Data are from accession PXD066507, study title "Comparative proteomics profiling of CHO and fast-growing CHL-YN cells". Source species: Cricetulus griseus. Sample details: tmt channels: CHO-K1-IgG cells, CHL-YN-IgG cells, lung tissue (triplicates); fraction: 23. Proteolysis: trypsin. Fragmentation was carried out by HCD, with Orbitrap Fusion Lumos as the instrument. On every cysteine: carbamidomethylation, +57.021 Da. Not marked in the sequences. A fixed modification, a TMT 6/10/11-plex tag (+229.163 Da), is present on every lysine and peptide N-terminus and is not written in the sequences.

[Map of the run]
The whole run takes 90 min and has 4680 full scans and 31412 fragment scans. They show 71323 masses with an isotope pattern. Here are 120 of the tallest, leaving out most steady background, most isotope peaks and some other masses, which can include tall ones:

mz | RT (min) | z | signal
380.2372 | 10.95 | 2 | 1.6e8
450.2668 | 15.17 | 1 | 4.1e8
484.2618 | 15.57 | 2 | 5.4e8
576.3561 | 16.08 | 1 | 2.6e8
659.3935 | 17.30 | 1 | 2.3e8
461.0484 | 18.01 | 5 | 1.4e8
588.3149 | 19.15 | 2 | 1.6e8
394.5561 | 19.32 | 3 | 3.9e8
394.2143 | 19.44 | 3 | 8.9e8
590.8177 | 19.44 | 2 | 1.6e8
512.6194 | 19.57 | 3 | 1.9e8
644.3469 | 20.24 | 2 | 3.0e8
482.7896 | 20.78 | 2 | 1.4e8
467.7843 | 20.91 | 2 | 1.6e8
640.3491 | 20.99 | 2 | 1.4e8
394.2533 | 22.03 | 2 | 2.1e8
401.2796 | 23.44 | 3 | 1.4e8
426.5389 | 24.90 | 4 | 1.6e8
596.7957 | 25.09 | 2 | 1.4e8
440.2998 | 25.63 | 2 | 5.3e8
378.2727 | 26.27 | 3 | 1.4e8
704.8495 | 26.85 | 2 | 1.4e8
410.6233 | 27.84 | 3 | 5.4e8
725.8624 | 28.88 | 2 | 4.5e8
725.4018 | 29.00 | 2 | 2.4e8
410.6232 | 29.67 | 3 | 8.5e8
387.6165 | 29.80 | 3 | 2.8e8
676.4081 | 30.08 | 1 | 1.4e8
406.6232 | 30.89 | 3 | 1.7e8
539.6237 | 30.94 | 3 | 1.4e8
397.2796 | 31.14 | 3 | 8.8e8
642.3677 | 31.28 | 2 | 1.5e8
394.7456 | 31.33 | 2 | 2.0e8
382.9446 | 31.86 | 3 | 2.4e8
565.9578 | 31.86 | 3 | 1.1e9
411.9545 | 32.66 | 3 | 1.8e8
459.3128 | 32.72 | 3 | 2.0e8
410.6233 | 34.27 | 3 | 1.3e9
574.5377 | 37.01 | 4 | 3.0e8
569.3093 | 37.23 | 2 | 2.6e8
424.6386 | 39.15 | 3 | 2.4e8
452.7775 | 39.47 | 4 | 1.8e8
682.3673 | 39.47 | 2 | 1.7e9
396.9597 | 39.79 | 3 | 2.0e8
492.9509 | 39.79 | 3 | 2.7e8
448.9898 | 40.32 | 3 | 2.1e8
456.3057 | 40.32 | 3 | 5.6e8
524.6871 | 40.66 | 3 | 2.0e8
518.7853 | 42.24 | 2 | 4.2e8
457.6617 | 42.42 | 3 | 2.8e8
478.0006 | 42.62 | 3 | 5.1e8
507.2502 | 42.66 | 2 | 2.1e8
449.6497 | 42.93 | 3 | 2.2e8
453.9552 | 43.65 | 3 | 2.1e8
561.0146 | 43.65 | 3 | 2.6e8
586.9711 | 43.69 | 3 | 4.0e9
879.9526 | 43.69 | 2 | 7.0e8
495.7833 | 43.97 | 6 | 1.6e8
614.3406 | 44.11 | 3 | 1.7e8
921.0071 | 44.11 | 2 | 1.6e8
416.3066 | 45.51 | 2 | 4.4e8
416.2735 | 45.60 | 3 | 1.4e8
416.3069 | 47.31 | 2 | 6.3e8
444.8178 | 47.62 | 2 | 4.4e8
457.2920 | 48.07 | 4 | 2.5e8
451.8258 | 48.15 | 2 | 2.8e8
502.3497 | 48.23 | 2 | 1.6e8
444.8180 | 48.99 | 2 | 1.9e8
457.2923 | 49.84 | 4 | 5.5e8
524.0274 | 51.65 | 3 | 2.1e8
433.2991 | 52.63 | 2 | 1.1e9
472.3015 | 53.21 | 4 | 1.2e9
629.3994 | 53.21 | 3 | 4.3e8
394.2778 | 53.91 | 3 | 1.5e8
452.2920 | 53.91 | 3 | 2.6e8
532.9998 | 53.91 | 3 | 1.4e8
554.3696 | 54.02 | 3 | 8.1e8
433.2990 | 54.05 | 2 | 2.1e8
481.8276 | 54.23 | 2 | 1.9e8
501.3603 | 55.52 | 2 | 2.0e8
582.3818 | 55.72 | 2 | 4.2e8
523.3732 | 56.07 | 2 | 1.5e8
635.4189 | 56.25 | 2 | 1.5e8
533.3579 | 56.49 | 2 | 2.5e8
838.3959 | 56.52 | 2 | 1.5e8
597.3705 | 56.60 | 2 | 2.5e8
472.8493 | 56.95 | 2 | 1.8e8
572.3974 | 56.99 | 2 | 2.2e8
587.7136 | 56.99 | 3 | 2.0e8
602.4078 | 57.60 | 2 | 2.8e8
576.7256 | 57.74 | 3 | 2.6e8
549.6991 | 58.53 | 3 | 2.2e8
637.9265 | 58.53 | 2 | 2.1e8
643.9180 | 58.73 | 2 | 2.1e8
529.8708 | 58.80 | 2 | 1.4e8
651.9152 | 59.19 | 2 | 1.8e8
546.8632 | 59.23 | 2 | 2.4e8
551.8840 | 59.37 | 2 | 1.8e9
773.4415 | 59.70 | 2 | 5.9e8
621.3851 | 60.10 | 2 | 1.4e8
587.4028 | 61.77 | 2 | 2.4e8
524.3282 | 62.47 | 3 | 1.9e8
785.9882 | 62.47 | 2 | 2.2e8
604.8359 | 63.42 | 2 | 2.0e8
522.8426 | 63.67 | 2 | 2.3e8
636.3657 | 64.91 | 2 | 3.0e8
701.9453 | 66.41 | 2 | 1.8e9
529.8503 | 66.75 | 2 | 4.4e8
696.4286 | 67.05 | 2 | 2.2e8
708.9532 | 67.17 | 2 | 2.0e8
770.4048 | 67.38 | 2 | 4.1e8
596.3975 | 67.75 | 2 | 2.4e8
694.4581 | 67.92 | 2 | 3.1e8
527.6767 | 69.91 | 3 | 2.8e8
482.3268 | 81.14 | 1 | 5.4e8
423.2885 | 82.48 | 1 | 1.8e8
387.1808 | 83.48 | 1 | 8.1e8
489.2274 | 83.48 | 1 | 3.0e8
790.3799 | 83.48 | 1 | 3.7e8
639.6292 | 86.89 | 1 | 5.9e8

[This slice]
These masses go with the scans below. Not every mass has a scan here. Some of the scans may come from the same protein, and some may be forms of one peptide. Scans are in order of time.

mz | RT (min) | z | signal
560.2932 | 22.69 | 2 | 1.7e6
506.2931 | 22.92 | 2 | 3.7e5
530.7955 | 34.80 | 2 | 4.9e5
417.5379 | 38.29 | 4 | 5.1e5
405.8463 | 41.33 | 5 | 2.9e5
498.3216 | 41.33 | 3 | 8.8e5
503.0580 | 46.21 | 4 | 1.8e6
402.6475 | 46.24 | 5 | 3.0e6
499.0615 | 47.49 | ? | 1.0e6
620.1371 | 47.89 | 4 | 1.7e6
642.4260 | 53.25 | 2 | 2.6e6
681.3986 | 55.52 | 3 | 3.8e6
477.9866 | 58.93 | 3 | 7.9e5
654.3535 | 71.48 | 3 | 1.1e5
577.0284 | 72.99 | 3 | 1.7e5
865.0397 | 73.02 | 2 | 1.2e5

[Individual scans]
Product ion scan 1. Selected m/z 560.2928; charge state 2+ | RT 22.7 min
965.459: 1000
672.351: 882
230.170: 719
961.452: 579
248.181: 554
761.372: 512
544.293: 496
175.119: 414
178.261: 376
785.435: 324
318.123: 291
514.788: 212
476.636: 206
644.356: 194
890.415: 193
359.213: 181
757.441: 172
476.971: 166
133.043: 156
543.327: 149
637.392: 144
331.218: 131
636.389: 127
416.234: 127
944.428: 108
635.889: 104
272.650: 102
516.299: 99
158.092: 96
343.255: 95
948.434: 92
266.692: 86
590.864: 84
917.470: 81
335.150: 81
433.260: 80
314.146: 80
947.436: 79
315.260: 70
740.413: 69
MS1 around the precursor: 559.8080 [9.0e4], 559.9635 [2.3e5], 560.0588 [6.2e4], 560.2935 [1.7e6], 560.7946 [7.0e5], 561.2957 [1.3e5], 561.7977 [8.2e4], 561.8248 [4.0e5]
Proposed sequence: EGQQLCR
Est. probability: 99%
Next best: nothing close
Source protein: 2-hydroxyacyl-CoA lyase 2 (Ilvbl, A0A061I2U9)
Fragment ions:
133.043 immonium C(cam)
158.092 y1-NH3
175.119 y1
230.170 tag ion
314.146 internal-GQQ
318.123 y2-NH3
331.218 a1
335.150 y2
359.213 b1
416.234 b2
516.299 a3
544.293 b3
644.356 a4
672.351 b4
757.441 a5
761.372 y6
785.435 b5

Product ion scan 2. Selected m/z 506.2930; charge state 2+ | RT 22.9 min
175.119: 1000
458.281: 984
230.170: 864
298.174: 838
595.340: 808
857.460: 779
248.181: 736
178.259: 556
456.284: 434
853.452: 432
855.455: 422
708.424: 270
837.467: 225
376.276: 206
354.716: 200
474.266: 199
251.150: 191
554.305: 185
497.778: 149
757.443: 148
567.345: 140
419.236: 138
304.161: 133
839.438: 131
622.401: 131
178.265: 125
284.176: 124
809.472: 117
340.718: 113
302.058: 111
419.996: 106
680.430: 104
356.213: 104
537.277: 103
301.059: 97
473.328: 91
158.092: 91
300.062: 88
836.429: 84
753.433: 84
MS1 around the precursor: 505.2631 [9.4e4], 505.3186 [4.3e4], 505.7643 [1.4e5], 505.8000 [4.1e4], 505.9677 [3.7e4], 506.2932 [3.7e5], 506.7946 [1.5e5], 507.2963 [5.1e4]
Proposed sequence: unknown

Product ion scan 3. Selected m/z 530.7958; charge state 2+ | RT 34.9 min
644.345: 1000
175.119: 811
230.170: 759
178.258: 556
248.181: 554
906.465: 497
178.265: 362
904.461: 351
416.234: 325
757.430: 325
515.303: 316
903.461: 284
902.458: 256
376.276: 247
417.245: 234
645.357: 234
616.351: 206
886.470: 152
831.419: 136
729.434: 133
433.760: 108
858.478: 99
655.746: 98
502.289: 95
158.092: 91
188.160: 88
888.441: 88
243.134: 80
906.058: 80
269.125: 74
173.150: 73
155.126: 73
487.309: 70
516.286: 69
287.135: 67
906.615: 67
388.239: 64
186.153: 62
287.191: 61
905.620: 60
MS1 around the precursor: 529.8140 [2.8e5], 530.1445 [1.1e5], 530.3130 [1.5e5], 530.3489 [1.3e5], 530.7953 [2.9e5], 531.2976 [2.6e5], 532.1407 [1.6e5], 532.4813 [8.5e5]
Proposed sequence: GEVELER
Est. probability: 40%
Next best: GEVEIER (40%)
The I/L forms fit the peaks equally well.
Source protein: RNA exonuclease 1 homolog isoform X1 (Rexo1, A0A9J7G5B7)
Fragment ions for the first candidate:
158.092 y1-NH3
175.119 y1
230.170 tag ion
243.134 internal-EL
287.135 y2-NH3
287.191 b1
388.239 a2
416.234 b2
417.245 y3
487.309 a3
515.303 b3
616.351 a4
644.345 b4
645.357 y5
729.434 a5
757.430 b5
858.478 a6
886.470 b6

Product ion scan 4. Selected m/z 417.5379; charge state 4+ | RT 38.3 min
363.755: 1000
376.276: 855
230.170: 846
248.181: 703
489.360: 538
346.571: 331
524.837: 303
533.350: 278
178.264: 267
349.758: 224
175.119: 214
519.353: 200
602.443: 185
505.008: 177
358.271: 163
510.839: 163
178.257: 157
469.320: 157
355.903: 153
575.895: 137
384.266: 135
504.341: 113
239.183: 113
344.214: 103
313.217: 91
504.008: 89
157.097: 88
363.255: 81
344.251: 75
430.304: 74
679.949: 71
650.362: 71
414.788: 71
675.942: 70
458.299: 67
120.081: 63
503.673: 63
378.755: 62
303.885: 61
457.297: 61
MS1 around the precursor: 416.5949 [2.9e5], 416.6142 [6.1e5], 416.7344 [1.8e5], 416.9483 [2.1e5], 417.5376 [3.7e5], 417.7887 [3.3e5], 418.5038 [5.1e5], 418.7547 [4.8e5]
Proposed sequence: RKPPQLLK
Est. probability: 95%
Next best: nothing close
Source protein: Midasin (Mdn1, A0A9J7FJL6)
Fragment ions:
230.170 tag ion
313.217 b4^3
355.903 b5^3
363.755 b2-NH3^2
376.276 y1
469.320 b4^2
489.360 y2
524.837 b5-NH3^2
533.350 b5^2
602.443 y3

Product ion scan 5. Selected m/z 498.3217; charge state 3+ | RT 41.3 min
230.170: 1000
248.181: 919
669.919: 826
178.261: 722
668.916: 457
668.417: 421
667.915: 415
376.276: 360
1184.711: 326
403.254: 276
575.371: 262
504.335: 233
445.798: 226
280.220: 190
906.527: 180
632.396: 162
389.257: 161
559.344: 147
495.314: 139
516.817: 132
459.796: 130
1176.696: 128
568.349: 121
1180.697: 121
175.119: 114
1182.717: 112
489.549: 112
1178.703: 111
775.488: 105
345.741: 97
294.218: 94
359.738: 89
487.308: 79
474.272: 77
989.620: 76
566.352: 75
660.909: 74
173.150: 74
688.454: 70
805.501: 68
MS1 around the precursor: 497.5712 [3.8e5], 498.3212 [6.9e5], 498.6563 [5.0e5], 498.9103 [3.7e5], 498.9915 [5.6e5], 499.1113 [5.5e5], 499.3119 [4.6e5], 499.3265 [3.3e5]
Proposed sequence: KMSLAQK
Est. probability: 99%
Next best: nothing close
Source protein: Large ribosomal subunit protein uL18 (Rpl5, A0A3L7HAC5)
Fragment ions:
230.170 tag ion
294.218 b1^2
359.738 b2^2
376.276 y1
403.254 b3^2
459.796 b4^2
487.308 y2-NH3
495.314 b5^2
504.335 y2
559.344 b6^2
575.371 y3
688.454 y4
775.488 y5
805.501 b3
906.527 y6
989.620 b5

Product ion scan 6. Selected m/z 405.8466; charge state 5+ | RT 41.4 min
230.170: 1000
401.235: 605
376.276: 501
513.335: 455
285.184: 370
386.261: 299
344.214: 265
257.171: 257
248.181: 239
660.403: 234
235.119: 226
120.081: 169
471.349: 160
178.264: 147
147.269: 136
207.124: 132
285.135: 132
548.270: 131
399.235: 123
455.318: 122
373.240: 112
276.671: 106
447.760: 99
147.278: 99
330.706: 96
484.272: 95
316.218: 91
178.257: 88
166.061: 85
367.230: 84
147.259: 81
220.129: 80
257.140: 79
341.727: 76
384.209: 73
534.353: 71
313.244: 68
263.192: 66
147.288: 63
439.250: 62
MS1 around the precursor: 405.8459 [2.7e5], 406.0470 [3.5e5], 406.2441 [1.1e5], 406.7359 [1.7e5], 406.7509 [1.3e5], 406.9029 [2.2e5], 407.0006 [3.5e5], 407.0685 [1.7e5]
Proposed sequence: NGM[+15.9949]ILKPHFHK
Est. probability: 99%
Next best: nothing close
Source protein: Large ribosomal subunit protein eL13 (RPL13, Q9Z313)
Fragment ions:
120.081 immonium F
207.124 internal-PH-CO
230.170 tag ion
235.119 internal-PH
257.140 internal-HF-CO
257.171 y2^2
285.135 internal-HF
316.218 a1
330.706 y3^2
344.214 b1
373.240 a2
376.276 y1
384.209 b2-NH3
399.235 y4^2
401.235 b2
439.250 y5-NH3^2
447.760 y5^2
455.318 internal-KP
471.349 internal-LK
484.272 b3-CH4SO
513.335 y2
548.270 b3
660.403 y3

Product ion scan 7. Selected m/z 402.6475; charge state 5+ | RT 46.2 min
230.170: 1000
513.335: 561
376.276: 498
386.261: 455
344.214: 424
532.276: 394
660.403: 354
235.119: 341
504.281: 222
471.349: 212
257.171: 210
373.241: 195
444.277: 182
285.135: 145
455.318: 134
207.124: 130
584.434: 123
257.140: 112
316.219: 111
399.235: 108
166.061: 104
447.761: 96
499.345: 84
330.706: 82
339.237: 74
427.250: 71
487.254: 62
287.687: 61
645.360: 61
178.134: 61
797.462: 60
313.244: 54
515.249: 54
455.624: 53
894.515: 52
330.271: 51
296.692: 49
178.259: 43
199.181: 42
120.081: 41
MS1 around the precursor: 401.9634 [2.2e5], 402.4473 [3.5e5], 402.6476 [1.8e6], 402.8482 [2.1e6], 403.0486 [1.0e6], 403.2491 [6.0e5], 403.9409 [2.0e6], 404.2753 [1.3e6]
Against scan 6, the neutral mass is about 16.00 Da lighter. Recurring here: that scan's b1, y1, y2, y2^2, y3, y3^2, y4^2 and y5^2. Shifted by that mass: scan 6's b3 to 532.276.
Proposed sequence: NGMILKPHFHK
Est. probability: 99%
Next best: nothing close
Source protein: Large ribosomal subunit protein eL13 (RPL13, Q9Z313)
Fragment ions:
120.081 immonium F
207.124 internal-PH-CO
230.170 tag ion
235.119 internal-PH
257.140 internal-HF-CO
257.171 y2^2
285.135 internal-HF
316.219 a1
330.706 y3^2
344.214 b1
373.241 a2
376.276 y1
399.235 y4^2
447.761 y5^2
455.318 internal-KP
455.624 y7^3
471.349 internal-LK
504.281 a3
513.335 y2
515.249 b3-NH3
532.276 b3
584.434 internal-ILK
645.360 b4
660.403 y3
797.462 y4
894.515 y5

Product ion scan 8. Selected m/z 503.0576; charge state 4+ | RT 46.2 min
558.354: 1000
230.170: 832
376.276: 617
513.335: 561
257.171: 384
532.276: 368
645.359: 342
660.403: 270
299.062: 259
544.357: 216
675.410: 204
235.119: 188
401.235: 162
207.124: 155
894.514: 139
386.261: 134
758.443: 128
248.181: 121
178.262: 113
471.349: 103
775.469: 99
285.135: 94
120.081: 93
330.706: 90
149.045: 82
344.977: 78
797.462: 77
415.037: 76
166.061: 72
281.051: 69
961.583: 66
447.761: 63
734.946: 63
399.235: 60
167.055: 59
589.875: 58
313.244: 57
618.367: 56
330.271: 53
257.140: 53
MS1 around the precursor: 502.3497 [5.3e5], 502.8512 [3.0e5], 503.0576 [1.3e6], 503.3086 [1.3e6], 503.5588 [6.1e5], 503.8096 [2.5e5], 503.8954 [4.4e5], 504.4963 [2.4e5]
Same neutral mass as scan 7, at another charge and at about the same time. The peaks in common include scan 7's y2, y2^2, y3, y3^2, y4, y4^2, y5 and y5^2.
Proposed sequence: NGMILKPHFHK
Est. probability: 99%
Next best: nothing close
Source protein: Large ribosomal subunit protein eL13 (RPL13, Q9Z313)
Fragment ions:
120.081 immonium F
207.124 internal-PH-CO
230.170 tag ion
235.119 internal-PH
257.140 internal-HF-CO
257.171 y2^2
285.135 internal-HF
330.706 y3^2
376.276 y1
399.235 y4^2
401.235 b2
447.761 y5^2
471.349 internal-LK
513.335 y2
532.276 b3
558.354 b6^2
645.359 b4
660.403 y3
675.410 b8^2
758.443 b5
797.462 y4
894.514 y5

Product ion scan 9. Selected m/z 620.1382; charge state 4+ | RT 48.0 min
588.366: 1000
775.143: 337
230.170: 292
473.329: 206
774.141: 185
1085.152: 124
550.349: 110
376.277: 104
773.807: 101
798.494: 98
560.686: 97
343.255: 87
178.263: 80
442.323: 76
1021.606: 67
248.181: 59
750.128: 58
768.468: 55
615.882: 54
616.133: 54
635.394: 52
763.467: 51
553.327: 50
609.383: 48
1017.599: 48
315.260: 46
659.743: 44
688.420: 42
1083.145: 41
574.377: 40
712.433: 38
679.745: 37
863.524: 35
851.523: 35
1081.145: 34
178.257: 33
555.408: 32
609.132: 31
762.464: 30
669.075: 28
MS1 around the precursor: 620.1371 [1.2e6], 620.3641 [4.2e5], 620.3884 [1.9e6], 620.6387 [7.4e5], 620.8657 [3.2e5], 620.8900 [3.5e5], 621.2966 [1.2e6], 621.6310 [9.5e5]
Proposed sequence: LVIQDKNKYNTPK
Est. probability: 99%
Next best: nothing close
Source protein: Large ribosomal subunit protein uL18 (Rpl5, A0A3L7HAC5)
Fragment ions:
230.170 tag ion
315.260 a1
343.255 b1
376.277 y1
442.323 b2
473.329 y2
555.408 b3
560.686 y8^3
574.377 y3
615.882 p-NH3^4
616.133 p-NH3^4 isotope
669.075 b11^3
688.420 y4
712.433 y12^3
798.494 b5

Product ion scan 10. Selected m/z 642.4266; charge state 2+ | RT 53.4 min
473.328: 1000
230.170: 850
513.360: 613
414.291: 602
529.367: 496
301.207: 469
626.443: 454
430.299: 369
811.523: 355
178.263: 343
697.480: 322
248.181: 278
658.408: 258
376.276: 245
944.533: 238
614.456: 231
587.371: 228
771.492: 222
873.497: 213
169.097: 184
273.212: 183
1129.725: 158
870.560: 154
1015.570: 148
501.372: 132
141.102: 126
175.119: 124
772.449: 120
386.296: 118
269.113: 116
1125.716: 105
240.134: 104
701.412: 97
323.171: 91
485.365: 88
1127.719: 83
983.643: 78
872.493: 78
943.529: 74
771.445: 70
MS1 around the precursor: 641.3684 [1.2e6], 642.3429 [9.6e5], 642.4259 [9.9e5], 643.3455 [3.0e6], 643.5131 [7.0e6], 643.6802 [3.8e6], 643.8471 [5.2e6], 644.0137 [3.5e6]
Proposed sequence: ALVLANPK
Est. probability: 99%
Next best: nothing close
Source protein: Midasin (Mdn1, A0A9J7FJL6)
Fragment ions:
230.170 tag ion
273.212 a1
301.207 b1
376.276 y1
386.296 a2
414.291 b2
473.328 y2
485.365 a3
513.360 b3
587.371 y3
626.443 b4
658.408 y4
697.480 b5
771.492 y5
811.523 b6
870.560 y6
983.643 y7

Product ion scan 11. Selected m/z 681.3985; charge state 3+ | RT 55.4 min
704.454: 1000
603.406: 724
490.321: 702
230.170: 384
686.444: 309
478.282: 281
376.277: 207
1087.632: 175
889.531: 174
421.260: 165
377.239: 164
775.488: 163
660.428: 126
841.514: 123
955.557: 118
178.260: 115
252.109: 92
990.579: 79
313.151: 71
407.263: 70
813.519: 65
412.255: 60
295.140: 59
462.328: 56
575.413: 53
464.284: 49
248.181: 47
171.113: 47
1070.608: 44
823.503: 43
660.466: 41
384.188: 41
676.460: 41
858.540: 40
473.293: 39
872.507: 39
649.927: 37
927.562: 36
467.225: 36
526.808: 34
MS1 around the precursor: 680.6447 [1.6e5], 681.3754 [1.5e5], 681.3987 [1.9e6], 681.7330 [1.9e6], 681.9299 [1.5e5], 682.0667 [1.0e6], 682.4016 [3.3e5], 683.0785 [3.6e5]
Proposed sequence: FLITHNPTNATLNK
Est. probability: 95%
Next best: nothing close
Source protein: protein-tyrosine-phosphatase (Ptp4a1, A0A8C2N686)
Fragment ions:
230.170 tag ion
252.109 internal-HN
295.140 internal-NPT-H2O
313.151 internal-NPT
376.277 y1
377.239 b1
384.188 internal-PTNA
412.255 b5-H2O^2
421.260 b5^2
462.328 a2
473.293 y2-NH3
478.282 b6^2
490.321 b2
526.808 b7^2
575.413 a3
603.406 b3
676.460 a4
686.444 b4-H2O
704.454 b4
775.488 y5
813.519 a5
823.503 b5-H2O
841.514 b5
872.507 y6-NH3
889.531 y6
927.562 a6
955.557 b6
990.579 y7
1070.608 y8-NH3
1087.632 y8

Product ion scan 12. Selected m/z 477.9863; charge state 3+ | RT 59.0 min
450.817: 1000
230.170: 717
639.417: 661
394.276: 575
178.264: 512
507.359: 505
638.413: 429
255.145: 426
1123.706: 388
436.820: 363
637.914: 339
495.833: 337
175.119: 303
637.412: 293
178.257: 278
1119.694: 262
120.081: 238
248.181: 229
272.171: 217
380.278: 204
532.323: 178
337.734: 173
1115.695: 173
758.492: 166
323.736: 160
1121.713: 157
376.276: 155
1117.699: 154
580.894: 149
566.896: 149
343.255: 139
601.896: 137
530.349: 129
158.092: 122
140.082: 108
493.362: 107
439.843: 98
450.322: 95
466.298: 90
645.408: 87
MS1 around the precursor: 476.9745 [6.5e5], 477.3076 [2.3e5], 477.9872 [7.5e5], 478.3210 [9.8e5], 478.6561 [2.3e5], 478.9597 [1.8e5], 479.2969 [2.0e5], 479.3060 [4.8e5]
Proposed sequence: SKLILFPR
Est. probability: 99%
Next best: nothing close
Source protein: Large ribosomal subunit protein eL13 (RPL13, Q9Z313)
Fragment ions:
120.081 immonium F
158.092 y1-NH3
175.119 y1
230.170 tag ion
255.145 y2-NH3
272.171 y2
337.734 b2^2
394.276 b3^2
450.817 b4^2
507.359 b5^2
532.323 y4
580.894 b6^2
645.408 y5
758.492 y6

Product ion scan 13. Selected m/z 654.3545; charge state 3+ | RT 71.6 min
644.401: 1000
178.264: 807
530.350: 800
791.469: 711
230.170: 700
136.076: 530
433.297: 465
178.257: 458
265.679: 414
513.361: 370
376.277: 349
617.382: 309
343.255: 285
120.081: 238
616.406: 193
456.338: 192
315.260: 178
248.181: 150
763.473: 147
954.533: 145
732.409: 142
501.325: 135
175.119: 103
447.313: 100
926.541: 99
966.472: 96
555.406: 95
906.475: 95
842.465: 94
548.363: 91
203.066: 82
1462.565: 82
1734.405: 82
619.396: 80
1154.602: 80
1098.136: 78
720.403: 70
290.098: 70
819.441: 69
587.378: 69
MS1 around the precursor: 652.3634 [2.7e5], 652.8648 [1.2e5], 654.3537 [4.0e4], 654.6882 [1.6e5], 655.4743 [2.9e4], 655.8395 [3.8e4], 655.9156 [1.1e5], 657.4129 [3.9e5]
Proposed sequence: LLGMFYTSSDSPGK
Est. probability: 99%
Next best: nothing close
Source protein: Cdc42 GTPase-activating protein (Arhgap31, G3I1K2)
Fragment ions:
120.081 immonium F
136.076 immonium Y
203.066 internal-SD
230.170 tag ion
265.679 y3^2
290.098 internal-SSD
315.260 a1
343.255 b1
376.277 y1
433.297 y2
456.338 b2
513.361 b3
530.350 y3
616.406 a4
617.382 y4
644.401 b4
732.409 y5
763.473 a5
791.469 b5
819.441 y6
906.475 y7
926.541 a6
954.533 b6

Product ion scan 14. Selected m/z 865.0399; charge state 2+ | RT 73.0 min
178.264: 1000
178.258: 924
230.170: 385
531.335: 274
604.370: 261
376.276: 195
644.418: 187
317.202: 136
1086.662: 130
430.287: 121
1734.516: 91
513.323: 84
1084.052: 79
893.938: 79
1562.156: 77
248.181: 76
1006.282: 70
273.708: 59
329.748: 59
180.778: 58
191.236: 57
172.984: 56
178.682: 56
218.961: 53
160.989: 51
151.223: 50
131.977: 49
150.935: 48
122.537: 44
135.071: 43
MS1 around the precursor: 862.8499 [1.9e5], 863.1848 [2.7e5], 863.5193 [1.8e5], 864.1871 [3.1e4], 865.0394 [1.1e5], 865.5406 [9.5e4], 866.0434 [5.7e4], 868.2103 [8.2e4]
Proposed sequence: SLTLPALSLPMK
Est. probability: 99%
Next best: nothing close
Source protein: Cdc42 GTPase-activating protein (Arhgap31, G3I1K2)
Fragment ions:
230.170 tag ion
317.202 b1
376.276 y1
430.287 b2
513.323 b3-H2O
531.335 b3
604.370 y3
644.418 b4

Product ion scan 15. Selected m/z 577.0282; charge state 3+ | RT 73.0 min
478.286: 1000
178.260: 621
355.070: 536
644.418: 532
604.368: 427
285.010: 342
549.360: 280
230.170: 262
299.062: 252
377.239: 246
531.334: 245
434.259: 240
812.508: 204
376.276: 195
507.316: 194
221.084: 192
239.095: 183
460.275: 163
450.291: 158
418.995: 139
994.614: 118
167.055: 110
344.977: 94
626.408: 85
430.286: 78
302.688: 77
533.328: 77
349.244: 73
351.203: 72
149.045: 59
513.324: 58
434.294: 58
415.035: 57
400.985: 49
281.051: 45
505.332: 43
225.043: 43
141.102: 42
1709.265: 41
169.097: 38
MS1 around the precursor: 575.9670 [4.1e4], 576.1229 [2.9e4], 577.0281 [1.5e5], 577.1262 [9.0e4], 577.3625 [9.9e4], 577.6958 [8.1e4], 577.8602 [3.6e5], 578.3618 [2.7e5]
The same neutral mass as scan 14, at another charge and at about the same time. The peaks in common include scan 14's b2, b3, b4, y1 and y3.
Proposed sequence: SLTLPALSLPMK
Est. probability: 99%
Next best: nothing close
Source protein: Cdc42 GTPase-activating protein (Arhgap31, G3I1K2)
Fragment ions:
230.170 tag ion
302.688 y3^2
376.276 y1
430.286 b2
507.316 y2
513.324 b3-H2O
531.334 b3
604.368 y3
626.408 b4-H2O
644.418 b4
812.508 b6
994.614 b8-H2O

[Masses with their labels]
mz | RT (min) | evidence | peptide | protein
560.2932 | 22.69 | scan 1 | EGQQLCR | Ilvbl
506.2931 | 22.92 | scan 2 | no label | -
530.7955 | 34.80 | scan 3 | GEVELER (I or L uncertain) | Rexo1
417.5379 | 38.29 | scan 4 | RKPPQLLK | Mdn1
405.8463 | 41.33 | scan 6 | NGM[+15.9949]ILKPHFHK | RPL13
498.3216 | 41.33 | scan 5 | KMSLAQK | Rpl5
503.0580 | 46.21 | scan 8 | NGMILKPHFHK | RPL13
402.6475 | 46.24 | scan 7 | NGMILKPHFHK | RPL13
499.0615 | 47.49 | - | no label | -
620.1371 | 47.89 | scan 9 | LVIQDKNKYNTPK | Rpl5
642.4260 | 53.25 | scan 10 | ALVLANPK | Mdn1
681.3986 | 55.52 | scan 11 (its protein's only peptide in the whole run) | FLITHNPTNATLNK | Ptp4a1 (rests on one peptide)
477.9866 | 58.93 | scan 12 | SKLILFPR | RPL13
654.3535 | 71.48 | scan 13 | LLGMFYTSSDSPGK | Arhgap31
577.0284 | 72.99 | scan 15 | SLTLPALSLPMK | Arhgap31
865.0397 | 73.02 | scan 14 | SLTLPALSLPMK | Arhgap31

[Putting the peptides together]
- Scans 4 and 10: 2 peptides of Midasin (Mdn1, A0A9J7FJL6). These scans cover residues 234-241 and 349-356 of its 5586 residues.
- Scans 5 and 9: 2 peptides of Large ribosomal subunit protein uL18 (Rpl5, A0A3L7HAC5). These scans cover residues 36-48 and 270-276 of its 297 residues.
- Scans 6, 7, 8 and 12: 2 peptides of Large ribosomal subunit protein eL13 (RPL13, Q9Z313). These scans cover residues 6-16 and 122-129 of its 211 residues.
- Scans 13, 14 and 15: 2 peptides of Cdc42 GTPase-activating protein (Arhgap31, G3I1K2). These scans cover residues 234-245 and 440-453 of its 1428 residues.